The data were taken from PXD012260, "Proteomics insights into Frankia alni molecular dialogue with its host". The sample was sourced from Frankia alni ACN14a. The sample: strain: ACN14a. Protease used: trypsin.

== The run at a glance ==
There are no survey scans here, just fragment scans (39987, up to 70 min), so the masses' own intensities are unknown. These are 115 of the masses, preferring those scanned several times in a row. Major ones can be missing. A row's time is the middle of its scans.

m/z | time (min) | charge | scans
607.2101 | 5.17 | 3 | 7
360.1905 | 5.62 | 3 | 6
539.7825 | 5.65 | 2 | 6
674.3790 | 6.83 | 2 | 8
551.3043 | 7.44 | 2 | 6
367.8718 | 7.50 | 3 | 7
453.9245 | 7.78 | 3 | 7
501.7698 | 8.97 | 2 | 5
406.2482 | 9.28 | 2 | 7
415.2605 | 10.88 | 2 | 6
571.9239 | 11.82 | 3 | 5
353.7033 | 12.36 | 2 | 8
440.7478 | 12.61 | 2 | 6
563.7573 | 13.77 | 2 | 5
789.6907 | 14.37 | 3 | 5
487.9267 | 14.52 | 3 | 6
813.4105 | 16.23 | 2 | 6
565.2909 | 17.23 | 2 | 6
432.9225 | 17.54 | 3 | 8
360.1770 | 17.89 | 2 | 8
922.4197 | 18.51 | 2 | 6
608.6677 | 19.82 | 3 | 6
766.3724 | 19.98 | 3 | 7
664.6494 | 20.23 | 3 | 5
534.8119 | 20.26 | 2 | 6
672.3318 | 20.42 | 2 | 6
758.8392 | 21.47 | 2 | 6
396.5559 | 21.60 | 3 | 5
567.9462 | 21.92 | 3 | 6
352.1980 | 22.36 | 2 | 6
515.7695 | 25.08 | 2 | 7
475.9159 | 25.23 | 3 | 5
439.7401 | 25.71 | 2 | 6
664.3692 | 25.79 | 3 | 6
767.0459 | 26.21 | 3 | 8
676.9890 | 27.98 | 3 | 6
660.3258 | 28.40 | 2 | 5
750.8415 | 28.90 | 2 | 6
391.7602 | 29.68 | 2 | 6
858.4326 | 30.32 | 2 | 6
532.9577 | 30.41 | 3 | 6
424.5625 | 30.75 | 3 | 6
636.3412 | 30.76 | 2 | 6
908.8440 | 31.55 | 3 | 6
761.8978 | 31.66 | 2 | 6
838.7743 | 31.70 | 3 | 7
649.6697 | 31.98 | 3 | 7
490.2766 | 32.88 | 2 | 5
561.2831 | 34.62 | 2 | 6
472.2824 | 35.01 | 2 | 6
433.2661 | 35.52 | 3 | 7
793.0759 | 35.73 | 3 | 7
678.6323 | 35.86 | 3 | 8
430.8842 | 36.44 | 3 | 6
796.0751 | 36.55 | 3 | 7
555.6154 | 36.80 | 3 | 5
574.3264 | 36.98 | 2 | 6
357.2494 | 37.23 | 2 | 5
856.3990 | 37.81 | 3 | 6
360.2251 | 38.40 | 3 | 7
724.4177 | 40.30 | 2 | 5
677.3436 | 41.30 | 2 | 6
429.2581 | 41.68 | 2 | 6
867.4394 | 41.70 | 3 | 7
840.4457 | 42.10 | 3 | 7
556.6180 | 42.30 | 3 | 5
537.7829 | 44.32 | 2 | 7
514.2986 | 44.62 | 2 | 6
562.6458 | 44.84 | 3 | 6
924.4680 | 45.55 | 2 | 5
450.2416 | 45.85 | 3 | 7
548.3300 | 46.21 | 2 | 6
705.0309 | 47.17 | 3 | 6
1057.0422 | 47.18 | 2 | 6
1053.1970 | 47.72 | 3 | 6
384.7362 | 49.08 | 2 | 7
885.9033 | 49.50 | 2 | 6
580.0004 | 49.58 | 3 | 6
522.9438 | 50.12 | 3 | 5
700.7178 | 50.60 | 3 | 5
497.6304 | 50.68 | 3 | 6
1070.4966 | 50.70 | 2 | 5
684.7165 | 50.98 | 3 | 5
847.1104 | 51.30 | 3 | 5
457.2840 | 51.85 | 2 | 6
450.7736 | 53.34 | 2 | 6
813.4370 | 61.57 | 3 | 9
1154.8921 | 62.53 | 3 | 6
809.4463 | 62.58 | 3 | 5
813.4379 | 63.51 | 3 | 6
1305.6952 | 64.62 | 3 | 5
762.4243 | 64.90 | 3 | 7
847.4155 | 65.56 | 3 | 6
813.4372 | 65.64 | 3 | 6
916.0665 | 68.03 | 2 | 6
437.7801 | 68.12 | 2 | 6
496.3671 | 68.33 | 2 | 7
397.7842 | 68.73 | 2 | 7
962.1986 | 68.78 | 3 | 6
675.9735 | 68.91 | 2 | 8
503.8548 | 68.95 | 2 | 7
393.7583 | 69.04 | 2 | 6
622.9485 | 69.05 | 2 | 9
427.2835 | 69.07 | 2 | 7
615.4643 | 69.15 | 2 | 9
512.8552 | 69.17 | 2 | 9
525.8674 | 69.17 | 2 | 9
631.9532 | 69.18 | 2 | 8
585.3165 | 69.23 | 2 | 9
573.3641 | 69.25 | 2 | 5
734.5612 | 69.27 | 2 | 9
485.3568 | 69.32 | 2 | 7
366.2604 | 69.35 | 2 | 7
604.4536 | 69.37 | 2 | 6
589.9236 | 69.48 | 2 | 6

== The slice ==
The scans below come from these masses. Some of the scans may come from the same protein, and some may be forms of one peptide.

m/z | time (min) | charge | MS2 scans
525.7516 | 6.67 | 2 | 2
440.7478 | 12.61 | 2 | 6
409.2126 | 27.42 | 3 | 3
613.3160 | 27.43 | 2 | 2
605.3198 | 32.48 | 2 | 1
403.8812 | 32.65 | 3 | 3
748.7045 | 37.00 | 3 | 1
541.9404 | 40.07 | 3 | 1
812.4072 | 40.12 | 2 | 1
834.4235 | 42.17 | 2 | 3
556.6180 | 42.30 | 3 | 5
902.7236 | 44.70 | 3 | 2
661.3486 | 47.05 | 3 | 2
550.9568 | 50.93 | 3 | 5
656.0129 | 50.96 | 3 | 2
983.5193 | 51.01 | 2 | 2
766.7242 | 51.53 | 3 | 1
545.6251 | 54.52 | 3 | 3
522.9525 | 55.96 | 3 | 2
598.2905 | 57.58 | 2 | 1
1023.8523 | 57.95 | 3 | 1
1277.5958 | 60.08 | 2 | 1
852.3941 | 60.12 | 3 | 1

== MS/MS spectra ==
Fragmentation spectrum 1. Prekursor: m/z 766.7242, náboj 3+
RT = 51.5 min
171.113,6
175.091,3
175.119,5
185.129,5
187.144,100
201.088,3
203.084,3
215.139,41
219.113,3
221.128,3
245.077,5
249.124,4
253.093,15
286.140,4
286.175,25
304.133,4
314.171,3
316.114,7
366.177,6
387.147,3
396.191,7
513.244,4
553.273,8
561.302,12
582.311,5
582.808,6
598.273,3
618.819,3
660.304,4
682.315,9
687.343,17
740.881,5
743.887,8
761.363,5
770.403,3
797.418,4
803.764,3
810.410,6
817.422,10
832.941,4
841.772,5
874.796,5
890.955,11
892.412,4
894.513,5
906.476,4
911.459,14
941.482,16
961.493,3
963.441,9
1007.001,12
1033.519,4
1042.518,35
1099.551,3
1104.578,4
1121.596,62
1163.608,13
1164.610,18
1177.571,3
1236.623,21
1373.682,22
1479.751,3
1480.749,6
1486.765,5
Peptide call: TLAMTFFIHDPITKEQYSR - 0.99
Labelled peaks:
171.113,6 none
175.091,3 int AM-CO
175.119,5 y1
185.129,5 int LA
187.144,100 a2
201.088,3 none
203.084,3 int AM
215.139,41 b2
219.113,3 none
221.128,3 int TF-CO
245.077,5 none
249.124,4 int TF
253.093,15 int HD
286.140,4 none
286.175,25 b3
304.133,4 int AMT
314.171,3 none
316.114,7 none
366.177,6 int IHD
387.147,3 none
396.191,7 int TFF
513.244,4 int FIHD
553.273,8 y4
561.302,12 y9(2+)
582.311,5 none
582.808,6 none
598.273,3 none
618.819,3 y10(2+)
660.304,4 none
682.315,9 y5
687.343,17 y11(2+)
740.881,5 none
743.887,8 y12(2+)
761.363,5 none
770.403,3 none
797.418,4 none
803.764,3 none
810.410,6 y6
817.422,10 y13(2+)
832.941,4 none
841.772,5 none
874.796,5 none
890.955,11 y14(2+)
892.412,4 none
894.513,5 none
906.476,4 none
911.459,14 y7
941.482,16 y15(2+)
961.493,3 none
963.441,9 none
1007.001,12 y16(2+)
1033.519,4 y17-H2O(2+)
1042.518,35 y17(2+)
1099.551,3 none
1104.578,4 y9-NH3
1121.596,62 y9
1163.608,13 none
1164.610,18 none
1177.571,3 b10
1236.623,21 y10
1373.682,22 y11
1479.751,3 none
1480.749,6 none
1486.765,5 y12

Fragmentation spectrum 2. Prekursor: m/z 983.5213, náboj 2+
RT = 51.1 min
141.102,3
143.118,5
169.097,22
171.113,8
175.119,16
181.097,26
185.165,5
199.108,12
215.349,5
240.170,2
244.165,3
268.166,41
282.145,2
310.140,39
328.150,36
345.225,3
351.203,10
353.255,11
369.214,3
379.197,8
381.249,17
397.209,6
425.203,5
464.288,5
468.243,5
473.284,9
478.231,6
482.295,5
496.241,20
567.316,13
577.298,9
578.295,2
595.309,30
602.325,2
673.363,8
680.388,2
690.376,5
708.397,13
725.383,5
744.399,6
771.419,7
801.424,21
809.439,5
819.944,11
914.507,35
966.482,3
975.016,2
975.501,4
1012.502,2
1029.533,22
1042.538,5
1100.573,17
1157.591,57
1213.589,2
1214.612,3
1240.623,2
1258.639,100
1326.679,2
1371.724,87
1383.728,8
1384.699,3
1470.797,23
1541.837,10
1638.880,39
Peptide call: PTEPAVITGADLGAAEQAVR - 0.90
Labelled peaks:
141.102,3 int PA-CO
143.118,5 none
169.097,22 int PA
171.113,8 a2
175.119,16 y1
181.097,26 b2-H2O
185.165,5 none
199.108,12 b2
215.349,5 none
240.170,2 none
244.165,3 none
268.166,41 int PAV
282.145,2 none
310.140,39 b3-H2O
328.150,36 b3
345.225,3 y3
351.203,10 none
353.255,11 none
369.214,3 none
379.197,8 none
381.249,17 int PAVI
397.209,6 a4
425.203,5 b4
464.288,5 none
468.243,5 a5
473.284,9 y4
478.231,6 b5-H2O
482.295,5 int PAVIT
496.241,20 b5
567.316,13 a6
577.298,9 b6-H2O
578.295,2 none
595.309,30 b6
602.325,2 y5
673.363,8 y6
680.388,2 none
690.376,5 b7-H2O
708.397,13 b7
725.383,5 none
744.399,6 y7
771.419,7 y16(2+)
801.424,21 y8
809.439,5 b8
819.944,11 y17(2+)
914.507,35 y9
966.482,3 none
975.016,2 none
975.501,4 none
1012.502,2 y10-NH3
1029.533,22 y10
1042.538,5 none
1100.573,17 y11
1157.591,57 y12
1213.589,2 none
1214.612,3 none
1240.623,2 y13-H2O
1258.639,100 y13
1326.679,2 none
1371.724,87 y14
1383.728,8 none
1384.699,3 none
1470.797,23 y15
1541.837,10 y16
1638.880,39 y17

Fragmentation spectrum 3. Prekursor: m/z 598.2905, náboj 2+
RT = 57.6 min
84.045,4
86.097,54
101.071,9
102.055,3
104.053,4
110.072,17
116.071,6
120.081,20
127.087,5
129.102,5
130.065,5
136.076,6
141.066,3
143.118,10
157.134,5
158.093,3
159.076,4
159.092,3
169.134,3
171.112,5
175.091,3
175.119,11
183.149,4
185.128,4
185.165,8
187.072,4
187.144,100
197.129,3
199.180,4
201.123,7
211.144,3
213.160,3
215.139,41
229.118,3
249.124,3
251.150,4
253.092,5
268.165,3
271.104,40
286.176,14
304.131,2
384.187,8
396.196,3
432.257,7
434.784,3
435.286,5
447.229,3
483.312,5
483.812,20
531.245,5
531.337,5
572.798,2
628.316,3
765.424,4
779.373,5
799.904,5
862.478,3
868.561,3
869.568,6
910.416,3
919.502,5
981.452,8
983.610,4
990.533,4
Against scan 1, this peptide measures about 1102.58 Da lighter. Recurring here: scan 1's b2 and b3. Shifted by that mass: that scan's y11 to 271.104 (y2 here), y12 to 384.187 (y3 here).
Peptide call: TLAMTFFIHD - 0.90
Labelled peaks:
84.045,4 none
86.097,54 immonium L/I
101.071,9 none
102.055,3 none
104.053,4 immonium M
110.072,17 immonium H
116.071,6 none
120.081,20 immonium F
127.087,5 none
129.102,5 none
130.065,5 none
136.076,6 none
141.066,3 none
143.118,10 none
157.134,5 int LA-CO
158.093,3 none
159.076,4 none
159.092,3 none
169.134,3 none
171.112,5 none
175.091,3 none
175.119,11 none
183.149,4 none
185.128,4 int LA
185.165,8 none
187.072,4 none
187.144,100 a2
197.129,3 b2-H2O
199.180,4 none
201.123,7 none
211.144,3 none
213.160,3 none
215.139,41 b2
229.118,3 none
249.124,3 int TF
251.150,4 int IH
253.092,5 y2-H2O
268.165,3 b3-H2O
271.104,40 y2
286.176,14 b3
304.131,2 int AMT
384.187,8 y3
396.196,3 none
432.257,7 none
434.784,3 none
435.286,5 none
447.229,3 none
483.312,5 none
483.812,20 none
531.245,5 none
531.337,5 none
572.798,2 none
628.316,3 none
765.424,4 none
779.373,5 y6
799.904,5 none
862.478,3 none
868.561,3 none
869.568,6 none
910.416,3 y7
919.502,5 none
981.452,8 y8
983.610,4 none
990.533,4 none

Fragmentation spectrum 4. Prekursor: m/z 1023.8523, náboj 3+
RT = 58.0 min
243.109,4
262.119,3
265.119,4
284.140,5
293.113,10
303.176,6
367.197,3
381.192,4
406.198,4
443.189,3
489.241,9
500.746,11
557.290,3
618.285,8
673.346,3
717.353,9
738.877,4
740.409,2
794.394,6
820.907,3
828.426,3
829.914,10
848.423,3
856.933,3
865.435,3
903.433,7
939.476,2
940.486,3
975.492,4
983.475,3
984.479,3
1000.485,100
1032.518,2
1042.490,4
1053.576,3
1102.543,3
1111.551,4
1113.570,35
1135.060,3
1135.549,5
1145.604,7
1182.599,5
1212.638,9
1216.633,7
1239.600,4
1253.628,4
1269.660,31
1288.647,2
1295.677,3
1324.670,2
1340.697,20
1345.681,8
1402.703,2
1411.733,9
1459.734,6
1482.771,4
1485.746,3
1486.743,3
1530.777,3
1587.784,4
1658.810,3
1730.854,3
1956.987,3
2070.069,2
Peptide call: YELATLHFGLAEGGQAAAGVLPWVEGEGAR - 0.99
Labelled peaks:
243.109,4 int GGQ
262.119,3 none
265.119,4 a2
284.140,5 int PW
293.113,10 b2
303.176,6 y3
367.197,3 none
381.192,4 none
406.198,4 b3
443.189,3 none
489.241,9 y5
500.746,11 y9(2+)
557.290,3 y10(2+)
618.285,8 y6
673.346,3 b12(2+)
717.353,9 y7
738.877,4 none
740.409,2 none
794.394,6 b15(2+)
820.907,3 b16-H2O(2+)
828.426,3 b7
829.914,10 b16(2+)
848.423,3 none
856.933,3 none
865.435,3 b17(2+)
903.433,7 y8
939.476,2 none
940.486,3 none
975.492,4 b8
983.475,3 none
984.479,3 none
1000.485,100 y9
1032.518,2 b9
1042.490,4 none
1053.576,3 none
1102.543,3 none
1111.551,4 none
1113.570,35 y10
1135.060,3 none
1135.549,5 none
1145.604,7 b10
1182.599,5 none
1212.638,9 y11
1216.633,7 b11
1239.600,4 none
1253.628,4 none
1269.660,31 y12
1288.647,2 y26-NH3(2+)
1295.677,3 none
1324.670,2 none
1340.697,20 y13
1345.681,8 b12
1402.703,2 b13
1411.733,9 y14
1459.734,6 b14
1482.771,4 y15
1485.746,3 none
1486.743,3 none
1530.777,3 none
1587.784,4 b15
1658.810,3 b16
1730.854,3 none
1956.987,3 b20
2070.069,2 b21

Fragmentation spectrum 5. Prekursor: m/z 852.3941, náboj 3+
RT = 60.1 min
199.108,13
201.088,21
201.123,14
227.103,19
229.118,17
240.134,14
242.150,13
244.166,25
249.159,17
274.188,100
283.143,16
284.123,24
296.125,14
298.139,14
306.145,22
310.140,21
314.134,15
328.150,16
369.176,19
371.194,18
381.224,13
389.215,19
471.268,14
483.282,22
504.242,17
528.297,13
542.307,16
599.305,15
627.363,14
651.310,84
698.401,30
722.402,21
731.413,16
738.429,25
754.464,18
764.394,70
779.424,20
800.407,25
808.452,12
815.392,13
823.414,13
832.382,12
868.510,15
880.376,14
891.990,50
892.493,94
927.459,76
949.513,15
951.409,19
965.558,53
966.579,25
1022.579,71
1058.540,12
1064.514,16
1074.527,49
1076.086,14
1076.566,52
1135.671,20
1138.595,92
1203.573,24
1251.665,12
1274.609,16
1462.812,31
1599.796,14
Peptide call: GTGIADTAYFGPEAEFYIFDDVR via the M+1 peak - 0.90
Labelled peaks:
199.108,13 none
201.088,21 none
201.123,14 none
227.103,19 none
229.118,17 none
240.134,14 none
242.150,13 int GIA
244.166,25 none
249.159,17 none
274.188,100 y2
283.143,16 none
284.123,24 int GPE
296.125,14 none
298.139,14 int PEA
306.145,22 none
310.140,21 none
314.134,15 none
328.150,16 none
369.176,19 none
371.194,18 none
381.224,13 none
389.215,19 y3
471.268,14 none
483.282,22 none
504.242,17 y4
528.297,13 none
542.307,16 none
599.305,15 none
627.363,14 none
651.310,84 y5
698.401,30 none
722.402,21 none
731.413,16 none
738.429,25 none
754.464,18 none
764.394,70 y6
779.424,20 none
800.407,25 none
808.452,12 none
815.392,13 none
823.414,13 none
832.382,12 b9-H2O
868.510,15 none
880.376,14 none
891.990,50 none
892.493,94 none
927.459,76 y7
949.513,15 none
951.409,19 none
965.558,53 none
966.579,25 none
1022.579,71 none
1058.540,12 none
1064.514,16 none
1074.527,49 y8
1076.086,14 none
1076.566,52 none
1135.671,20 none
1138.595,92 none
1203.573,24 y9
1251.665,12 none
1274.609,16 y10
1462.812,31 none
1599.796,14 none

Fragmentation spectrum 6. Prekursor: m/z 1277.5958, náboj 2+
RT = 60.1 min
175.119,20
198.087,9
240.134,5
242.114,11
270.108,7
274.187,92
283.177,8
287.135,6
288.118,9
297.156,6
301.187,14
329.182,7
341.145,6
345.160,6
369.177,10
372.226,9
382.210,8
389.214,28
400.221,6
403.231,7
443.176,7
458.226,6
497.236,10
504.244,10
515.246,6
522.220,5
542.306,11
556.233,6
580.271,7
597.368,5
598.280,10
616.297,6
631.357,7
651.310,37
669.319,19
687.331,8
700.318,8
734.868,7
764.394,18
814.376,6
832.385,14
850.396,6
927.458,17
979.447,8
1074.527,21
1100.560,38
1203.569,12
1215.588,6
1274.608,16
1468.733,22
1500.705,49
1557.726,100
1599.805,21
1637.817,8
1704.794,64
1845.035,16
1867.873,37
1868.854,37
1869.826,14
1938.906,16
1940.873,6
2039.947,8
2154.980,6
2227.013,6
Peptide call: GTGIADTAYFGPEAEFYIFDDVR - 0.99
Labelled peaks:
175.119,20 y1
198.087,9 b3-H2O
240.134,5 none
242.114,11 none
270.108,7 int ADT-H2O
274.187,92 y2
283.177,8 none
287.135,6 none
288.118,9 int ADT
297.156,6 none
301.187,14 a4
329.182,7 b4
341.145,6 none
345.160,6 none
369.177,10 none
372.226,9 a5
382.210,8 b5-H2O
389.214,28 y3
400.221,6 b5
403.231,7 none
443.176,7 none
458.226,6 none
497.236,10 b6-H2O
504.244,10 y4
515.246,6 b6
522.220,5 none
542.306,11 none
556.233,6 none
580.271,7 none
597.368,5 none
598.280,10 b7-H2O
616.297,6 b7
631.357,7 none
651.310,37 y5
669.319,19 b8-H2O
687.331,8 b8
700.318,8 none
734.868,7 none
764.394,18 y6
814.376,6 none
832.385,14 b9-H2O
850.396,6 b9
927.458,17 y7
979.447,8 b10-H2O
1074.527,21 y8
1100.560,38 none
1203.569,12 y9
1215.588,6 none
1274.608,16 y10
1468.733,22 none
1500.705,49 y12
1557.726,100 y13
1599.805,21 none
1637.817,8 none
1704.794,64 y14
1845.035,16 none
1867.873,37 y15
1868.854,37 none
1869.826,14 none
1938.906,16 y16
1940.873,6 none
2039.947,8 y17
2154.980,6 y18
2227.013,6 none

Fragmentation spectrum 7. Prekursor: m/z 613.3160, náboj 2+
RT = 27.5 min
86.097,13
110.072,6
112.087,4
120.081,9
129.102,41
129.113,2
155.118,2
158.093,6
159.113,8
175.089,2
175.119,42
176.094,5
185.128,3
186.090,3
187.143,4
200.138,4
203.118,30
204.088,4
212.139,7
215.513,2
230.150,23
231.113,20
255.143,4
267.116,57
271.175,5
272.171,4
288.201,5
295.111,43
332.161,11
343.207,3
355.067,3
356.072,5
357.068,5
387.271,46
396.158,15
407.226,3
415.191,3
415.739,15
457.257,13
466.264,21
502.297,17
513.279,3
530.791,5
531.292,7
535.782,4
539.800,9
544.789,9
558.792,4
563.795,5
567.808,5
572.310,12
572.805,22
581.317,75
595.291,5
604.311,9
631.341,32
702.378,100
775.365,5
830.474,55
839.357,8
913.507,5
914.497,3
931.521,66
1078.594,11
Peptide call: M(ox)FTKAEDVLR - 0.99
Labelled peaks:
86.097,13 immonium L/I
110.072,6 none
112.087,4 immonium R-NH3
120.081,9 immonium F
129.102,41 none
129.113,2 immonium R
155.118,2 none
158.093,6 y1-NH3
159.113,8 none
175.089,2 none
175.119,42 y1
176.094,5 none
185.128,3 none
186.090,3 none
187.143,4 none
200.138,4 int KA
203.118,30 none
204.088,4 none
212.139,7 int TK-H2O
215.513,2 none
230.150,23 int TK
231.113,20 b2-CH4SO
255.143,4 none
267.116,57 a2
271.175,5 y2-NH3
272.171,4 none
288.201,5 y2
295.111,43 b2
332.161,11 b3-CH4SO
343.207,3 none
355.067,3 none
356.072,5 none
357.068,5 none
387.271,46 y3
396.158,15 b3
407.226,3 y7-NH3(2+)
415.191,3 none
415.739,15 y7(2+)
457.257,13 y8-H2O(2+)
466.264,21 y8(2+)
502.297,17 y4
513.279,3 none
530.791,5 y9-H2O(2+)
531.292,7 b5-CH4SO
535.782,4 none
539.800,9 y9(2+)
544.789,9 none
558.792,4 none
563.795,5 none
567.808,5 none
572.310,12 none
572.805,22 none
581.317,75 parent-CH4SO(2+)
595.291,5 b5
604.311,9 parent-H2O(2+)
631.341,32 y5
702.378,100 y6
775.365,5 b7-CH4SO
830.474,55 y7
839.357,8 b7
913.507,5 y8-H2O
914.497,3 y8-NH3
931.521,66 y8
1078.594,11 y9

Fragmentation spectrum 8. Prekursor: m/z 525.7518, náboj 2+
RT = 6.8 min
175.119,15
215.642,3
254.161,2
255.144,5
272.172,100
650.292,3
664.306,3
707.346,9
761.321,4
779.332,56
Peptide call: EQYSRDPR - 0.90
Labelled peaks:
175.119,15 y1
215.642,3 none
254.161,2 y2-H2O
255.144,5 y2-NH3
272.172,100 y2
650.292,3 none
664.306,3 b5
707.346,9 none
761.321,4 b6-H2O
779.332,56 b6

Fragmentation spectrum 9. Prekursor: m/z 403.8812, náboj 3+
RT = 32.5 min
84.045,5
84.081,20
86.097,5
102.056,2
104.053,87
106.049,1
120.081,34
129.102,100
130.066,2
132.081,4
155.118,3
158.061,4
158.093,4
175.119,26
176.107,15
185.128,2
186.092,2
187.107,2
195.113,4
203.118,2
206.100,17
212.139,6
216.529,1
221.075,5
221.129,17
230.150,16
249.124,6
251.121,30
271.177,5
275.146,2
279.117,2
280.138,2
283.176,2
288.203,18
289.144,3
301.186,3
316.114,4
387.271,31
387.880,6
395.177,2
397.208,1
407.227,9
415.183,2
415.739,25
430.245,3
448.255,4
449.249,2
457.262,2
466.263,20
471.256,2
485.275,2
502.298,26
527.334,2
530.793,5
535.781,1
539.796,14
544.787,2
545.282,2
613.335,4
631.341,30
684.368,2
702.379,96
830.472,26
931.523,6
Against scan 7, the neutral mass is about 16.00 Da lighter. Shared peaks include that scan's y4, y5, y6, y7, y7(2+), y8, y8(2+) and y9(2+). Shifted by that mass: that scan's b2 to 279.117.
Peptide call: MFTKAEDVLR - 0.99
Labelled peaks:
84.045,5 immonium E-H2O
84.081,20 immonium K-NH3
86.097,5 immonium L/I
102.056,2 immonium E
104.053,87 immonium M
106.049,1 none
120.081,34 immonium F
129.102,100 none
130.066,2 none
132.081,4 none
155.118,3 none
158.061,4 none
158.093,4 y1-NH3
175.119,26 y1
176.107,15 none
185.128,2 none
186.092,2 none
187.107,2 none
195.113,4 none
203.118,2 none
206.100,17 none
212.139,6 int TK-H2O
216.529,1 none
221.075,5 none
221.129,17 int FT-CO
230.150,16 int TK
249.124,6 int FT
251.121,30 a2
271.177,5 y2-NH3
275.146,2 none
279.117,2 b2
280.138,2 none
283.176,2 int TKA-H2O
288.203,18 y2
289.144,3 none
301.186,3 int TKA
316.114,4 int AED
387.271,31 y3
387.880,6 none
395.177,2 none
397.208,1 none
407.227,9 y7-NH3(2+)
415.183,2 int AEDV
415.739,25 y7(2+)
430.245,3 none
448.255,4 int FTKA
449.249,2 none
457.262,2 y8-H2O(2+)
466.263,20 y8(2+)
471.256,2 none
485.275,2 y4-NH3
502.298,26 y4
527.334,2 none
530.793,5 y9-H2O(2+)
535.781,1 none
539.796,14 y9(2+)
544.787,2 none
545.282,2 none
613.335,4 y5-H2O
631.341,30 y5
684.368,2 y6-H2O
702.379,96 y6
830.472,26 y7
931.523,6 y8

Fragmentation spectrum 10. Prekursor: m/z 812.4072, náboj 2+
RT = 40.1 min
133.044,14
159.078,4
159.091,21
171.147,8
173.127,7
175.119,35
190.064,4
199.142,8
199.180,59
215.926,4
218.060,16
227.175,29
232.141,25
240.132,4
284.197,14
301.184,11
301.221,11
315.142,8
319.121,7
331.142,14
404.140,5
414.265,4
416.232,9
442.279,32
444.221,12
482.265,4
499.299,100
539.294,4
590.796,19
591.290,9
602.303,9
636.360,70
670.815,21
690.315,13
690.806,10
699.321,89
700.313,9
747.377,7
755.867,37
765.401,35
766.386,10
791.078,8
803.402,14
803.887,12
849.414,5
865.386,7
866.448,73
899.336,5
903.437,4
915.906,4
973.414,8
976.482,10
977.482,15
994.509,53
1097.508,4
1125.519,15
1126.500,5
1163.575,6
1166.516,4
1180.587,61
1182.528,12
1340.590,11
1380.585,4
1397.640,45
Peptide call: LLGC(cam)WQTEHGPLGR - 0.99
Labelled peaks:
133.044,14 immonium C(cam)
159.078,4 none
159.091,21 immonium W
171.147,8 none
173.127,7 none
175.119,35 y1
190.064,4 int GC(cam)-CO
199.142,8 none
199.180,59 a2
215.926,4 none
218.060,16 int GC(cam)
227.175,29 b2
232.141,25 y2
240.132,4 none
284.197,14 b3
301.184,11 none
301.221,11 none
315.142,8 none
319.121,7 none
331.142,14 int LGC(cam)
404.140,5 int GC(cam)W
414.265,4 none
416.232,9 a4
442.279,32 y4
444.221,12 b4
482.265,4 y5-NH3
499.299,100 y5
539.294,4 none
590.796,19 y10(2+)
591.290,9 none
602.303,9 none
636.360,70 y6
670.815,21 y11(2+)
690.315,13 y12-H2O(2+)
690.806,10 y12-NH3(2+)
699.321,89 y12(2+)
700.313,9 none
747.377,7 none
755.867,37 y13(2+)
765.401,35 y7
766.386,10 none
791.078,8 none
803.402,14 parent-H2O(2+)
803.887,12 parent-NH3(2+)
849.414,5 y8-NH3
865.386,7 none
866.448,73 y8
899.336,5 none
903.437,4 none
915.906,4 none
973.414,8 none
976.482,10 y9-H2O
977.482,15 y9-NH3
994.509,53 y9
1097.508,4 none
1125.519,15 b9
1126.500,5 none
1163.575,6 y10-NH3
1166.516,4 none
1180.587,61 y10
1182.528,12 b10
1340.590,11 none
1380.585,4 none
1397.640,45 y12

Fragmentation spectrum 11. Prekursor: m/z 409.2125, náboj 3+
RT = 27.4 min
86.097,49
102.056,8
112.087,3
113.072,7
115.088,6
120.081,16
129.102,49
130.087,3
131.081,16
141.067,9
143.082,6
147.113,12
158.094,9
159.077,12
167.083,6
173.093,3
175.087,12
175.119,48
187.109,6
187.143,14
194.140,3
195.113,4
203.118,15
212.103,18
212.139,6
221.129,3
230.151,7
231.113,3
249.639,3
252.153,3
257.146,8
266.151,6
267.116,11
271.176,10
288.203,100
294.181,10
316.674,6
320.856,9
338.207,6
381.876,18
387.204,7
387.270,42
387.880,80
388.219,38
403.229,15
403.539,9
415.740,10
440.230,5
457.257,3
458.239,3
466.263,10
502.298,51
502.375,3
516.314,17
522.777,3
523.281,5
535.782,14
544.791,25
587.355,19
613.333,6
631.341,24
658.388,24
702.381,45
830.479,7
The same neutral mass as scan 7, in a different charge state and at about the same time. Shared peaks include that scan's y2, y3, y4, y5, y6, y7, y7(2+) and y8(2+).
Peptide call: M(ox)FTKAEDVLR - 0.99
Labelled peaks:
86.097,49 immonium L/I
102.056,8 immonium E
112.087,3 immonium R-NH3
113.072,7 none
115.088,6 none
120.081,16 immonium F
129.102,49 none
130.087,3 none
131.081,16 none
141.067,9 none
143.082,6 none
147.113,12 none
158.094,9 y1-NH3
159.077,12 none
167.083,6 none
173.093,3 none
175.087,12 none
175.119,48 y1
187.109,6 none
187.143,14 none
194.140,3 y3(2+)
195.113,4 none
203.118,15 none
212.103,18 none
212.139,6 int TK-H2O
221.129,3 none
230.151,7 int TK
231.113,3 b2-CH4SO
249.639,3 none
252.153,3 none
257.146,8 none
266.151,6 none
267.116,11 a2
271.176,10 y2-NH3
288.203,100 y2
294.181,10 none
316.674,6 none
320.856,9 none
338.207,6 none
381.876,18 none
387.204,7 none
387.270,42 y3
387.880,80 parent-CH4SO(3+)
388.219,38 none
403.229,15 none
403.539,9 parent-NH3(3+)
415.740,10 y7(2+)
440.230,5 none
457.257,3 y8-H2O(2+)
458.239,3 none
466.263,10 y8(2+)
502.298,51 y4
502.375,3 none
516.314,17 none
522.777,3 none
523.281,5 none
535.782,14 none
544.791,25 none
587.355,19 none
613.333,6 y5-H2O
631.341,24 y5
658.388,24 none
702.381,45 y6
830.479,7 y7

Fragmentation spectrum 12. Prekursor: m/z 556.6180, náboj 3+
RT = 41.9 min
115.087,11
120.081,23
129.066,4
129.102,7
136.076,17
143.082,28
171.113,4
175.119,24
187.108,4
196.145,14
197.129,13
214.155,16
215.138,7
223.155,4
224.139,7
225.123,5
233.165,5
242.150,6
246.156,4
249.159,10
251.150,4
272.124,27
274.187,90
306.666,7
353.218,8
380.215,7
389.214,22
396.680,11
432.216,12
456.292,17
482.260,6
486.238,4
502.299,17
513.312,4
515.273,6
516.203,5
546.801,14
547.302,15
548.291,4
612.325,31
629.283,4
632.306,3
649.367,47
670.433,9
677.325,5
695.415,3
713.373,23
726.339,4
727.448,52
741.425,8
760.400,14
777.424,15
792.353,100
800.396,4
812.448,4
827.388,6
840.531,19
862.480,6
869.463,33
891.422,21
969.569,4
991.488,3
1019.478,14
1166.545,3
Peptide call: YIRDEDVQFIDVR - 0.99
Labelled peaks:
115.087,11 none
120.081,23 immonium F
129.066,4 none
129.102,7 none
136.076,17 immonium Y
143.082,28 none
171.113,4 none
175.119,24 y1
187.108,4 none
196.145,14 none
197.129,13 none
214.155,16 none
215.138,7 none
223.155,4 none
224.139,7 none
225.123,5 none
233.165,5 none
242.150,6 none
246.156,4 none
249.159,10 a2
251.150,4 none
272.124,27 none
274.187,90 y2
306.666,7 none
353.218,8 none
380.215,7 y6-H2O(2+)
389.214,22 y3
396.680,11 b6(2+)
432.216,12 none
456.292,17 none
482.260,6 none
486.238,4 none
502.299,17 y4
513.312,4 none
515.273,6 none
516.203,5 int RDED
546.801,14 none
547.302,15 none
548.291,4 none
612.325,31 none
629.283,4 none
632.306,3 none
649.367,47 y5
670.433,9 none
677.325,5 b5
695.415,3 none
713.373,23 none
726.339,4 none
727.448,52 none
741.425,8 none
760.400,14 y6-NH3
777.424,15 y6
792.353,100 b6
800.396,4 none
812.448,4 none
827.388,6 none
840.531,19 none
862.480,6 none
869.463,33 none
891.422,21 b7
969.569,4 none
991.488,3 a8
1019.478,14 b8
1166.545,3 b9
Probably mixed in: AAELGLTPIAR, 2+, precursor 556.33. Ions: 143.082: b2, 246.156: y2, 272.124: b3, 456.292: y4, 727.448: y7, 840.531: y8, 969.569: y9

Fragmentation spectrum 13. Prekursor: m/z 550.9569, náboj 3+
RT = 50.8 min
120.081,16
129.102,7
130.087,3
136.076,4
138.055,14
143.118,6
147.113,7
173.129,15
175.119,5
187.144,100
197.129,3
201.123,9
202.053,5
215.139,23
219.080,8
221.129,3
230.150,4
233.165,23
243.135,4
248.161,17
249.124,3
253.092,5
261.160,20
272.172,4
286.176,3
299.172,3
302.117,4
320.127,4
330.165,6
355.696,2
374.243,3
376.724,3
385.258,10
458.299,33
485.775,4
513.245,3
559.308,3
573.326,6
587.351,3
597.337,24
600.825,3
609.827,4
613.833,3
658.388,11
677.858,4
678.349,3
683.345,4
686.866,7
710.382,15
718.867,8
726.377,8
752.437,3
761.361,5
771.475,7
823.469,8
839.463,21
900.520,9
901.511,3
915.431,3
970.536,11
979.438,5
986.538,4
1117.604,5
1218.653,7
Relative to scan 1, this peptide measures about 647.30 Da lighter. Shared peaks include that scan's b2 and b3. Shifted by that mass, divided by the ion's charge: that scan's y16(2+) to 683.345 (y11(2+) here), y17(2+) to 718.867 (y12(2+) here).
Peptide call: TLAM(ox)TFFIHDPITK - 0.99
Labelled peaks:
120.081,16 immonium F
129.102,7 y1-H2O
130.087,3 y1-NH3
136.076,4 none
138.055,14 none
143.118,6 none
147.113,7 y1
173.129,15 none
175.119,5 none
187.144,100 a2
197.129,3 b2-H2O
201.123,9 none
202.053,5 none
215.139,23 b2
219.080,8 int AM(ox)
221.129,3 int TF-CO
230.150,4 y2-H2O
233.165,23 int FI-CO
243.135,4 none
248.161,17 y2
249.124,3 int TF
253.092,5 int HD
261.160,20 int FI
272.172,4 none
286.176,3 b3
299.172,3 none
302.117,4 int AM(ox)T-H2O
320.127,4 int AM(ox)T
330.165,6 none
355.696,2 y6(2+)
374.243,3 none
376.724,3 none
385.258,10 none
458.299,33 y4
485.775,4 y8(2+)
513.245,3 int FIHD
559.308,3 y9(2+)
573.326,6 y5
587.351,3 none
597.337,24 none
600.825,3 y10-H2O(2+)
609.827,4 y10(2+)
613.833,3 none
658.388,11 none
677.858,4 none
678.349,3 none
683.345,4 y11(2+)
686.866,7 y12-CH4SO(2+)
710.382,15 y6
718.867,8 y12(2+)
726.377,8 none
752.437,3 none
761.361,5 none
771.475,7 none
823.469,8 y7
839.463,21 none
900.520,9 none
901.511,3 none
915.431,3 none
970.536,11 y8
979.438,5 none
986.538,4 none
1117.604,5 y9
1218.653,7 y10

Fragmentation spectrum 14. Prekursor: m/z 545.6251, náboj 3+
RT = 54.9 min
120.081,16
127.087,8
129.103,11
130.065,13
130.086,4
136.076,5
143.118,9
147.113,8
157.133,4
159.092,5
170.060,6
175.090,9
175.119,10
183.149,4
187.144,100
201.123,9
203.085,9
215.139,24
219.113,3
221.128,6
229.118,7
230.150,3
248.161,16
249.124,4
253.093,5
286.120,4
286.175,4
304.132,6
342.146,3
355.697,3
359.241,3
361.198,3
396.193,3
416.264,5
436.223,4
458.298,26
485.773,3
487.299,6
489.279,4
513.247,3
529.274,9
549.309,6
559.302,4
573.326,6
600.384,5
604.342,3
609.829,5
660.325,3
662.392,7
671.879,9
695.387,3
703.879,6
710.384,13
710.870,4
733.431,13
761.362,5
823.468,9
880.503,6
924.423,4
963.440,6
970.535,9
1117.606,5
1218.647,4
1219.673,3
Compared with scan 13, the neutral mass is about 16.00 Da lighter. The peaks in common include that scan's y6(2+), y7, y8, y8(2+), y9, y9(2+), y10 and y10(2+). Shifted by that mass, divided by the ion's charge: that scan's y12(2+) to 710.870.
Peptide call: TLAMTFFIHDPITK - 0.99
Labelled peaks:
120.081,16 immonium F
127.087,8 none
129.103,11 y1-H2O
130.065,13 none
130.086,4 y1-NH3
136.076,5 none
143.118,9 none
147.113,8 y1
157.133,4 none
159.092,5 none
170.060,6 none
175.090,9 int AM-CO
175.119,10 none
183.149,4 none
187.144,100 a2
201.123,9 none
203.085,9 int AM
215.139,24 b2
219.113,3 none
221.128,6 int TF-CO
229.118,7 none
230.150,3 y2-H2O
248.161,16 y2
249.124,4 int TF
253.093,5 int HD
286.120,4 int AMT-H2O
286.175,4 b3
304.132,6 int AMT
342.146,3 none
355.697,3 y6(2+)
359.241,3 none
361.198,3 none
396.193,3 int TFF
416.264,5 none
436.223,4 none
458.298,26 y4
485.773,3 y8(2+)
487.299,6 none
489.279,4 none
513.247,3 int FIHD
529.274,9 none
549.309,6 none
559.302,4 y9(2+)
573.326,6 y5
600.384,5 none
604.342,3 none
609.829,5 y10(2+)
660.325,3 none
662.392,7 none
671.879,9 none
695.387,3 none
703.879,6 none
710.384,13 y6
710.870,4 y12(2+)
733.431,13 none
761.362,5 none
823.468,9 y7
880.503,6 none
924.423,4 none
963.440,6 none
970.535,9 y8
1117.606,5 y9
1218.647,4 y10
1219.673,3 none
Probably mixed in: WHAEITDALLAGALR, 3+, precursor 546.30. Ions: 175.119: y1, 359.241: y3, 416.264: y4, 487.299: y5, 600.384: y6, 924.423: b8

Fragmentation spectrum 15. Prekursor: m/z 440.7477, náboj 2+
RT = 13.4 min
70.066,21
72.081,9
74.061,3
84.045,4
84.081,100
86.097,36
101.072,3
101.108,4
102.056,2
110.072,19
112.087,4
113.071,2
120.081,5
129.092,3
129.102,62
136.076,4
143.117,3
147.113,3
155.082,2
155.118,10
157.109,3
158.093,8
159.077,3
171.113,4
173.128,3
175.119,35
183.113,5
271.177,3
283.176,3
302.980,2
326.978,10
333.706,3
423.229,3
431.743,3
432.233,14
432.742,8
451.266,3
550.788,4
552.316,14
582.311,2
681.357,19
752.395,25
Peptide call: KAETYLR - 0.99
Labelled peaks:
70.066,21 none
72.081,9 none
74.061,3 immonium T
84.045,4 immonium E-H2O
84.081,100 immonium K-NH3
86.097,36 immonium L/I
101.072,3 none
101.108,4 a1
102.056,2 immonium E
110.072,19 none
112.087,4 immonium R-NH3
113.071,2 none
120.081,5 none
129.092,3 none
129.102,62 none
136.076,4 immonium Y
143.117,3 none
147.113,3 none
155.082,2 none
155.118,10 none
157.109,3 y1-H2O
158.093,8 y1-NH3
159.077,3 none
171.113,4 none
173.128,3 none
175.119,35 y1
183.113,5 b2-NH3
271.177,3 y2-NH3
283.176,3 none
302.980,2 none
326.978,10 none
333.706,3 none
423.229,3 none
431.743,3 parent-H2O(2+)
432.233,14 parent-NH3(2+)
432.742,8 none
451.266,3 y3
550.788,4 none
552.316,14 y4
582.311,2 none
681.357,19 y5
752.395,25 y6

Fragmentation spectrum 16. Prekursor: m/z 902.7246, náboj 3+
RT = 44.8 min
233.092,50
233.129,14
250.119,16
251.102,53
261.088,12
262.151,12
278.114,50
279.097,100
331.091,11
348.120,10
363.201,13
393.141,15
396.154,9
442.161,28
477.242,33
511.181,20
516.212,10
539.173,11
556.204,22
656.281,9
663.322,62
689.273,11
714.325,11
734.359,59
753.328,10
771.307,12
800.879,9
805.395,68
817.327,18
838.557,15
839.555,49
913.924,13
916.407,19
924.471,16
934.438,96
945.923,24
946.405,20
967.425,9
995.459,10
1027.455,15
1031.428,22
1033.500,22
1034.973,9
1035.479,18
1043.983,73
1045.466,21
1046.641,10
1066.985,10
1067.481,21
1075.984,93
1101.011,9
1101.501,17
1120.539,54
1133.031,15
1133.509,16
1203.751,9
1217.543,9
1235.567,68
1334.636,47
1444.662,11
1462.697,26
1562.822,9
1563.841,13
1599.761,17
Peptide call: YDYNPYGSM(ox)HQVDSVEAAWNTSR - 0.99
Labelled peaks:
233.092,50 none
233.129,14 none
250.119,16 int YN-CO
251.102,53 a2
261.088,12 b2-H2O
262.151,12 y2
278.114,50 int YN
279.097,100 b2
331.091,11 none
348.120,10 none
363.201,13 y3
393.141,15 int DYN
396.154,9 none
442.161,28 b3
477.242,33 y4
511.181,20 none
516.212,10 none
539.173,11 b4-NH3
556.204,22 b4
656.281,9 none
663.322,62 y5
689.273,11 int PYGSM(ox)H
714.325,11 none
734.359,59 y6
753.328,10 none
771.307,12 none
800.879,9 none
805.395,68 y7
817.327,18 none
838.557,15 none
839.555,49 none
913.924,13 y17-CH4SO(2+)
916.407,19 none
924.471,16 none
934.438,96 y8
945.923,24 y17(2+)
946.405,20 none
967.425,9 none
995.459,10 y18-CH4SO(2+)
1027.455,15 y18(2+)
1031.428,22 none
1033.500,22 y9
1034.973,9 none
1035.479,18 none
1043.983,73 y19-CH4SO(2+)
1045.466,21 none
1046.641,10 none
1066.985,10 y19-H2O(2+)
1067.481,21 y19-H2O(2+) 13C
1075.984,93 y19(2+)
1101.011,9 none
1101.501,17 none
1120.539,54 y10
1133.031,15 none
1133.509,16 none
1203.751,9 none
1217.543,9 none
1235.567,68 y11
1334.636,47 y12
1444.662,11 none
1462.697,26 y13
1562.822,9 none
1563.841,13 none
1599.761,17 y14

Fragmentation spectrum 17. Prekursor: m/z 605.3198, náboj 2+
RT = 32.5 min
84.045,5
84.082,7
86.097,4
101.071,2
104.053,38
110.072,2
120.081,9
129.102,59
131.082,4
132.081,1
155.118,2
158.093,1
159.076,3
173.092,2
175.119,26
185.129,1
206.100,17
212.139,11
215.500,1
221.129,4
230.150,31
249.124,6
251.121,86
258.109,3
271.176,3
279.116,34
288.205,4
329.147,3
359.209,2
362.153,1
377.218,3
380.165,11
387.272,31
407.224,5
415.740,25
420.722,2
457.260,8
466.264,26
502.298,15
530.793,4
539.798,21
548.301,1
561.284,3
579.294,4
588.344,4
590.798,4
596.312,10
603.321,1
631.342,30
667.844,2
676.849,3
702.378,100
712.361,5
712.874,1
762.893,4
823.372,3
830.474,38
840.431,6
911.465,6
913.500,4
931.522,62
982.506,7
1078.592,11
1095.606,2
The same neutral mass as scan 9, in a different charge state and at about the same time. The peaks in common include that scan's y4, y5, y6, y7, y7(2+), y8, y8(2+) and y9(2+).
Peptide call: MFTKAEDVLR - 0.99
Labelled peaks:
84.045,5 immonium E-H2O
84.082,7 immonium K-NH3
86.097,4 immonium L/I
101.071,2 none
104.053,38 immonium M
110.072,2 none
120.081,9 immonium F
129.102,59 none
131.082,4 none
132.081,1 none
155.118,2 none
158.093,1 y1-NH3
159.076,3 none
173.092,2 none
175.119,26 y1
185.129,1 none
206.100,17 none
212.139,11 int TK-H2O
215.500,1 none
221.129,4 int FT-CO
230.150,31 int TK
249.124,6 int FT
251.121,86 a2
258.109,3 none
271.176,3 y2-NH3
279.116,34 b2
288.205,4 y2
329.147,3 none
359.209,2 int FTK-H2O
362.153,1 b3-H2O
377.218,3 int FTK
380.165,11 b3
387.272,31 y3
407.224,5 y7-NH3(2+)
415.740,25 y7(2+)
420.722,2 none
457.260,8 y8-H2O(2+)
466.264,26 y8(2+)
502.298,15 y4
530.793,4 y9-H2O(2+)
539.798,21 y9(2+)
548.301,1 none
561.284,3 b5-H2O
579.294,4 b5
588.344,4 none
590.798,4 none
596.312,10 parent-H2O(2+)
603.321,1 none
631.342,30 y5
667.844,2 none
676.849,3 none
702.378,100 y6
712.361,5 none
712.874,1 none
762.893,4 none
823.372,3 b7
830.474,38 y7
840.431,6 none
911.465,6 none
913.500,4 none
931.522,62 y8
982.506,7 none
1078.592,11 y9
1095.606,2 none
Probably mixed in: ASMTAEQLAAHDATLQR, 3+, precursor 605.30. Ions: 159.076: b2, 588.344: y5, 840.431: y7, 911.465: y8, 982.506: y9

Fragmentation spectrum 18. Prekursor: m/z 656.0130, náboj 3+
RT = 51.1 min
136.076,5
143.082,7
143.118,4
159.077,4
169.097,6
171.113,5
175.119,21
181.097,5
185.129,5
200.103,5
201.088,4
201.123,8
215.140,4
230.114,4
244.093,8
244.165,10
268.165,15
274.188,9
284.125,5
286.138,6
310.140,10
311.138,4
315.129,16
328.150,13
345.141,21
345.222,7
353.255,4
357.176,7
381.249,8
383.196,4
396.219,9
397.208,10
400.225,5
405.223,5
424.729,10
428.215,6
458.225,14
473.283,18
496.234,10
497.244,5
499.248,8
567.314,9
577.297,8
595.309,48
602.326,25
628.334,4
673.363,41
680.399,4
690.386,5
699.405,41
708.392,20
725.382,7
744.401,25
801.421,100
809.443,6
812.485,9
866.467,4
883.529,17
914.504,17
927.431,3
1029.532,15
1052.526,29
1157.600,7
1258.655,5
The same neutral mass as scan 2, at another charge and at about the same time. Shared peaks include scan 2's y4, y5, y6, y7, y8, y9, y10 and y12.
Peptide call: PTEPAVITGADLGAAEQAVR - 0.99
Labelled peaks:
136.076,5 none
143.082,7 none
143.118,4 none
159.077,4 int TG
169.097,6 int PA
171.113,5 a2
175.119,21 y1
181.097,5 b2-H2O
185.129,5 none
200.103,5 none
201.088,4 int AE
201.123,8 none
215.140,4 int IT
230.114,4 int TGA
244.093,8 int GAD
244.165,10 none
268.165,15 int PAV
274.188,9 y2
284.125,5 none
286.138,6 int DLG
310.140,10 b3-H2O
311.138,4 none
315.129,16 none
328.150,13 b3
345.141,21 int TGAD
345.222,7 y3
353.255,4 none
357.176,7 int GADL
381.249,8 int PAVI
383.196,4 none
396.219,9 none
397.208,10 int EPAV
400.225,5 none
405.223,5 none
424.729,10 none
428.215,6 none
458.225,14 none
473.283,18 y4
496.234,10 none
497.244,5 none
499.248,8 none
567.314,9 a6
577.297,8 b6-H2O
595.309,48 b6
602.326,25 y5
628.334,4 none
673.363,41 y6
680.399,4 a7
690.386,5 b7-H2O
699.405,41 none
708.392,20 b7
725.382,7 none
744.401,25 y7
801.421,100 y8
809.443,6 b8
812.485,9 none
866.467,4 b9
883.529,17 none
914.504,17 y9
927.431,3 none
1029.532,15 y10
1052.526,29 b11
1157.600,7 y12
1258.655,5 none
Probably mixed in: AAGDIAIPADLVGK, 2+, precursor 655.87. Ions: 143.082: b2, 200.103: b3, 315.129: b4, 428.215: b5, 499.248: b6, 699.405: y7, 812.485: y8, 883.529: y9

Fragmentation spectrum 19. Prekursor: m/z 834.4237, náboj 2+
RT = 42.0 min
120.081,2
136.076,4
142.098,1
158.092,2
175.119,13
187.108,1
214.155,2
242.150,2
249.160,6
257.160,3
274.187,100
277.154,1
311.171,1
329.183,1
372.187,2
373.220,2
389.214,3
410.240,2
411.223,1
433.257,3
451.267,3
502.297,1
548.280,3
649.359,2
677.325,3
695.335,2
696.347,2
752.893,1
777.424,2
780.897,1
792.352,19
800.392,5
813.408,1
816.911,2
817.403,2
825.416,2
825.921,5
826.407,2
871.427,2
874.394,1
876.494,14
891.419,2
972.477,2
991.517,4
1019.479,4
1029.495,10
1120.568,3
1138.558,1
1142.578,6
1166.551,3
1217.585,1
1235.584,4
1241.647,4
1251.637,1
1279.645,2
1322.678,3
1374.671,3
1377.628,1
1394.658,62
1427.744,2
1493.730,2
The same neutral mass as scan 12, at another charge and at about the same time. The peaks in common include that scan's b8, b9, y1, y2, y3, y4, y5 and y6.
Peptide call: YIRDEDVQFIDVR - 0.99
Labelled peaks:
120.081,2 immonium F
136.076,4 immonium Y
142.098,1 none
158.092,2 y1-NH3
175.119,13 y1
187.108,1 none
214.155,2 none
242.150,2 none
249.160,6 a2
257.160,3 y2-NH3
274.187,100 y2
277.154,1 b2
311.171,1 none
329.183,1 none
372.187,2 y3-NH3
373.220,2 none
389.214,3 y3
410.240,2 none
411.223,1 none
433.257,3 b3
451.267,3 none
502.297,1 y4
548.280,3 b4
649.359,2 y5
677.325,3 b5
695.335,2 none
696.347,2 y11(2+)
752.893,1 y12(2+)
777.424,2 y6
780.897,1 none
792.352,19 b6
800.392,5 none
813.408,1 none
816.911,2 none
817.403,2 none
825.416,2 parent-H2O(2+)
825.921,5 parent-NH3(2+)
826.407,2 none
871.427,2 none
874.394,1 b7-NH3
876.494,14 y7
891.419,2 b7
972.477,2 none
991.517,4 y8
1019.479,4 b8
1029.495,10 none
1120.568,3 y9
1138.558,1 a9
1142.578,6 none
1166.551,3 b9
1217.585,1 y10-H2O
1235.584,4 y10
1241.647,4 none
1251.637,1 a10
1279.645,2 b10
1322.678,3 none
1374.671,3 y11-NH3
1377.628,1 b11-NH3
1394.658,62 b11
1427.744,2 none
1493.730,2 b12

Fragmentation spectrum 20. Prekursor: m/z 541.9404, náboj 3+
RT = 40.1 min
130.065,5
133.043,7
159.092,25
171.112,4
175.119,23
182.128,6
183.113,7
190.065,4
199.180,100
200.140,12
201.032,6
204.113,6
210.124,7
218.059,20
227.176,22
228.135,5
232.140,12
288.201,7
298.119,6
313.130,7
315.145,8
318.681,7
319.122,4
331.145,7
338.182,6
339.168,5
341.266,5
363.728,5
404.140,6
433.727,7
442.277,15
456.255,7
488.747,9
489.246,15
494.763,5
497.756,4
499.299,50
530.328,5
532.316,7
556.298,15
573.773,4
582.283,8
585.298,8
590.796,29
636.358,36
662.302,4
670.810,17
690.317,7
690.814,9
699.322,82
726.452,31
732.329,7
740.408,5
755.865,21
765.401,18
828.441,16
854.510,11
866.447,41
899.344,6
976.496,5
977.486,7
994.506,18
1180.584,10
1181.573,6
The same neutral mass as scan 10, in a different charge state and at about the same time. The peaks in common include scan 10's y7, y8, y9, y10, y10(2+), y11(2+), y12(2+) and y13(2+).
Peptide call: LLGC(cam)WQTEHGPLGR - 0.99
Labelled peaks:
130.065,5 none
133.043,7 immonium C(cam)
159.092,25 immonium W
171.112,4 int LG
175.119,23 y1
182.128,6 none
183.113,7 none
190.065,4 int GC(cam)-CO
199.180,100 a2
200.140,12 none
201.032,6 none
204.113,6 none
210.124,7 none
218.059,20 int GC(cam)
227.176,22 b2
228.135,5 none
232.140,12 y2
288.201,7 none
298.119,6 none
313.130,7 none
315.145,8 int WQ
318.681,7 y6(2+)
319.122,4 none
331.145,7 int LGC(cam)
338.182,6 none
339.168,5 none
341.266,5 none
363.728,5 none
404.140,6 int GC(cam)W
433.727,7 y8(2+)
442.277,15 y4
456.255,7 none
488.747,9 y9-H2O(2+)
489.246,15 y9-NH3(2+)
494.763,5 none
497.756,4 y9(2+)
499.299,50 y5
530.328,5 none
532.316,7 none
556.298,15 none
573.773,4 none
582.283,8 y10-NH3(2+)
585.298,8 none
590.796,29 y10(2+)
636.358,36 y6
662.302,4 y11-NH3(2+)
670.810,17 y11(2+)
690.317,7 y12-H2O(2+)
690.814,9 y12-NH3(2+)
699.322,82 y12(2+)
726.452,31 none
732.329,7 none
740.408,5 none
755.865,21 y13(2+)
765.401,18 y7
828.441,16 none
854.510,11 none
866.447,41 y8
899.344,6 none
976.496,5 y9-H2O
977.486,7 y9-NH3
994.506,18 y9
1180.584,10 y10
1181.573,6 none

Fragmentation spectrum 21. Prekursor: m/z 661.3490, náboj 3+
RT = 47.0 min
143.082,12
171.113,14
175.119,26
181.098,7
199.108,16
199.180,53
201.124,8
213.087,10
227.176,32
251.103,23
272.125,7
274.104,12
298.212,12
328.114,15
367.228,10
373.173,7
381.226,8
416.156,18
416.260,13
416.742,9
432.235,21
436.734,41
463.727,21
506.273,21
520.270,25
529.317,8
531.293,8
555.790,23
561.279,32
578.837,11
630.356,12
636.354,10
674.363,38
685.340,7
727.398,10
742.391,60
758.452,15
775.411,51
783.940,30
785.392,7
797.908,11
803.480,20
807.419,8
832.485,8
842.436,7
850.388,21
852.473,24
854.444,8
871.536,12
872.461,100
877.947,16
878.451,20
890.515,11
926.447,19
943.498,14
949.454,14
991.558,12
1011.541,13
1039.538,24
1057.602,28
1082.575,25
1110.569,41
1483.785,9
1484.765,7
Peptide call: DYHLRPSGLAPTIEAWR - 0.99
Labelled peaks:
143.082,12 none
171.113,14 int GL
175.119,26 y1
181.098,7 int PT-H2O
199.108,16 int PT
199.180,53 none
201.124,8 none
213.087,10 none
227.176,32 none
251.103,23 a2
272.125,7 none
274.104,12 none
298.212,12 none
328.114,15 none
367.228,10 none
373.173,7 none
381.226,8 none
416.156,18 b3
416.260,13 none
416.742,9 none
432.235,21 y3
436.734,41 y7(2+)
463.727,21 b8(2+)
506.273,21 none
520.270,25 b9(2+)
529.317,8 none
531.293,8 none
555.790,23 b10(2+)
561.279,32 y4
578.837,11 none
630.356,12 none
636.354,10 none
674.363,38 y5
685.340,7 b5
727.398,10 y13(2+)
742.391,60 none
758.452,15 none
775.411,51 y6
783.940,30 y14(2+)
785.392,7 none
797.908,11 none
803.480,20 none
807.419,8 none
832.485,8 none
842.436,7 none
850.388,21 none
852.473,24 y15(2+)
854.444,8 y7-H2O
871.536,12 none
872.461,100 y7
877.947,16 none
878.451,20 none
890.515,11 none
926.447,19 b8
943.498,14 y8
949.454,14 none
991.558,12 none
1011.541,13 a9
1039.538,24 b9
1057.602,28 none
1082.575,25 a10
1110.569,41 b10
1483.785,9 none
1484.765,7 none
Probably mixed in: SGEVVWTDLC(cam)R, 2+, precursor 661.31. Ions: 274.104: b3, 373.173: b4, 850.388: y6, 949.454: y7

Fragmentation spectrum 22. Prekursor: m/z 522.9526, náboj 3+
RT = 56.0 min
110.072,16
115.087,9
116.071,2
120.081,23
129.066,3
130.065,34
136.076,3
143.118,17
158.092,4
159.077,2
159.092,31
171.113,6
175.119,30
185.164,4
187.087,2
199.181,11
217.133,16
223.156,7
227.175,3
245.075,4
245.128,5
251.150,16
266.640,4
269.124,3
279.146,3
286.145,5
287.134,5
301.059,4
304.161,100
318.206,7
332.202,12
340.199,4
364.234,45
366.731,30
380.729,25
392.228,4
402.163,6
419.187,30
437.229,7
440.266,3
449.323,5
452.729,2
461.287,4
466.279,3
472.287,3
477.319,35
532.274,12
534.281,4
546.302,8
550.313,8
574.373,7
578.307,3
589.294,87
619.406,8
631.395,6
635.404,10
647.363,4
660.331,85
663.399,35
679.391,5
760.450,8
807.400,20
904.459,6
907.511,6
Peptide call: IIHIWPFAGLDER - 0.99
Labelled peaks:
110.072,16 immonium H
115.087,9 none
116.071,2 none
120.081,23 immonium F
129.066,3 int AG
130.065,34 none
136.076,3 none
143.118,17 int GL-CO
158.092,4 y1-NH3
159.077,2 none
159.092,31 immonium W
171.113,6 int GL
175.119,30 y1
185.164,4 none
187.087,2 none
199.181,11 a2
217.133,16 int PF-CO
223.156,7 int IH-CO
227.175,3 b2
245.075,4 int DE
245.128,5 int PF
251.150,16 int IH
266.640,4 y4(2+)
269.124,3 none
279.146,3 none
286.145,5 y5-H2O(2+)
287.134,5 y2-NH3
301.059,4 none
304.161,100 y2
318.206,7 none
332.202,12 b5(2+)
340.199,4 none
364.234,45 b3
366.731,30 none
380.729,25 b6(2+)
392.228,4 none
402.163,6 y3-NH3
419.187,30 y3
437.229,7 int HIW
440.266,3 none
449.323,5 a4
452.729,2 y8(2+)
461.287,4 none
466.279,3 none
472.287,3 none
477.319,35 b4
532.274,12 y4
534.281,4 int HIWP
546.302,8 none
550.313,8 int IHIW
574.373,7 none
578.307,3 none
589.294,87 y5
619.406,8 none
631.395,6 none
635.404,10 a5
647.363,4 none
660.331,85 y6
663.399,35 b5
679.391,5 none
760.450,8 b6
807.400,20 y7
904.459,6 y8
907.511,6 b7

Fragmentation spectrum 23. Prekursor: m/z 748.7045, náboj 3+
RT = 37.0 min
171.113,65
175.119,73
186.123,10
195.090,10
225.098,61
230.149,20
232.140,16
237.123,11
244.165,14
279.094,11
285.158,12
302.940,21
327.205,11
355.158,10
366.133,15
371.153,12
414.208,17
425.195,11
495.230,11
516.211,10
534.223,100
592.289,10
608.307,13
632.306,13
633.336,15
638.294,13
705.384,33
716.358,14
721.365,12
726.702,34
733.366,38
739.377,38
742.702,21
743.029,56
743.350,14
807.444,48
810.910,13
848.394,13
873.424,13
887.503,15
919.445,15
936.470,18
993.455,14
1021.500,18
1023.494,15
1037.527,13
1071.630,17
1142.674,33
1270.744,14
Peptide call: unknown

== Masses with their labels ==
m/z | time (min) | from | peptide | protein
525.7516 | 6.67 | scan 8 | EQYSRDPR | glnA
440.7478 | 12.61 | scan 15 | KAETYLR | glnA
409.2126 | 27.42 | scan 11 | M(ox)FTKAEDVLR | glnA
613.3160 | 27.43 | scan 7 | M(ox)FTKAEDVLR | glnA
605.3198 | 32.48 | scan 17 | MFTKAEDVLR | glnA
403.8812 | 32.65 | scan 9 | MFTKAEDVLR | glnA
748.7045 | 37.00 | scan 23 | no label | -
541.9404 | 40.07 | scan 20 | LLGC(cam)WQTEHGPLGR | NIPSNAP domain-containing protein (Q0RTM3)
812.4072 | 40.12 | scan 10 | LLGC(cam)WQTEHGPLGR | NIPSNAP domain-containing protein (Q0RTM3)
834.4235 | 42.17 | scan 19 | YIRDEDVQFIDVR | glnA
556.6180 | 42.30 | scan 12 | YIRDEDVQFIDVR | glnA
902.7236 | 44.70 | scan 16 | YDYNPYGSM(ox)HQVDSVEAAWNTSR | glnA
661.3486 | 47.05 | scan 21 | DYHLRPSGLAPTIEAWR | NIPSNAP domain-containing protein (Q0RTM3)
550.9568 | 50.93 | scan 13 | TLAM(ox)TFFIHDPITK | glnA
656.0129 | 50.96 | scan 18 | PTEPAVITGADLGAAEQAVR | NIPSNAP domain-containing protein (Q0RTM3)
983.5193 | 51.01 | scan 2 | PTEPAVITGADLGAAEQAVR | NIPSNAP domain-containing protein (Q0RTM3)
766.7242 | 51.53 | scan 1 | TLAMTFFIHDPITKEQYSR | glnA
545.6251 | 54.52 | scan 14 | TLAMTFFIHDPITK | glnA
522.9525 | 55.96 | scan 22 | IIHIWPFAGLDER | NIPSNAP domain-containing protein (Q0RTM3)
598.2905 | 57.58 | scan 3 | TLAMTFFIHD | glnA
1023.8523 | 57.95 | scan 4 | YELATLHFGLAEGGQAAAGVLPWVEGEGAR | NIPSNAP domain-containing protein (Q0RTM3)
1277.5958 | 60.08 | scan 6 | GTGIADTAYFGPEAEFYIFDDVR | glnA
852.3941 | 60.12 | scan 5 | GTGIADTAYFGPEAEFYIFDDVR via the M+1 peak | glnA

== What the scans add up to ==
- Scans 1, 3, 5, 6, 7, 8, 9, 11, 12, 13, 14, 15, 16, 17 and 19: 9 peptides of Glutamine synthetase (glnA, Q0RFE4). These scans cover residues 1-23, 87-108 and 113-165 of its 474 residues.
- Scans 2, 4, 10, 18, 20, 21 and 22: 5 peptides of NIPSNAP domain-containing protein (FRAAL0400, Q0RTM3). These scans cover residues 2-51, 54-67, 132-148 and 173-185 of its 224 residues.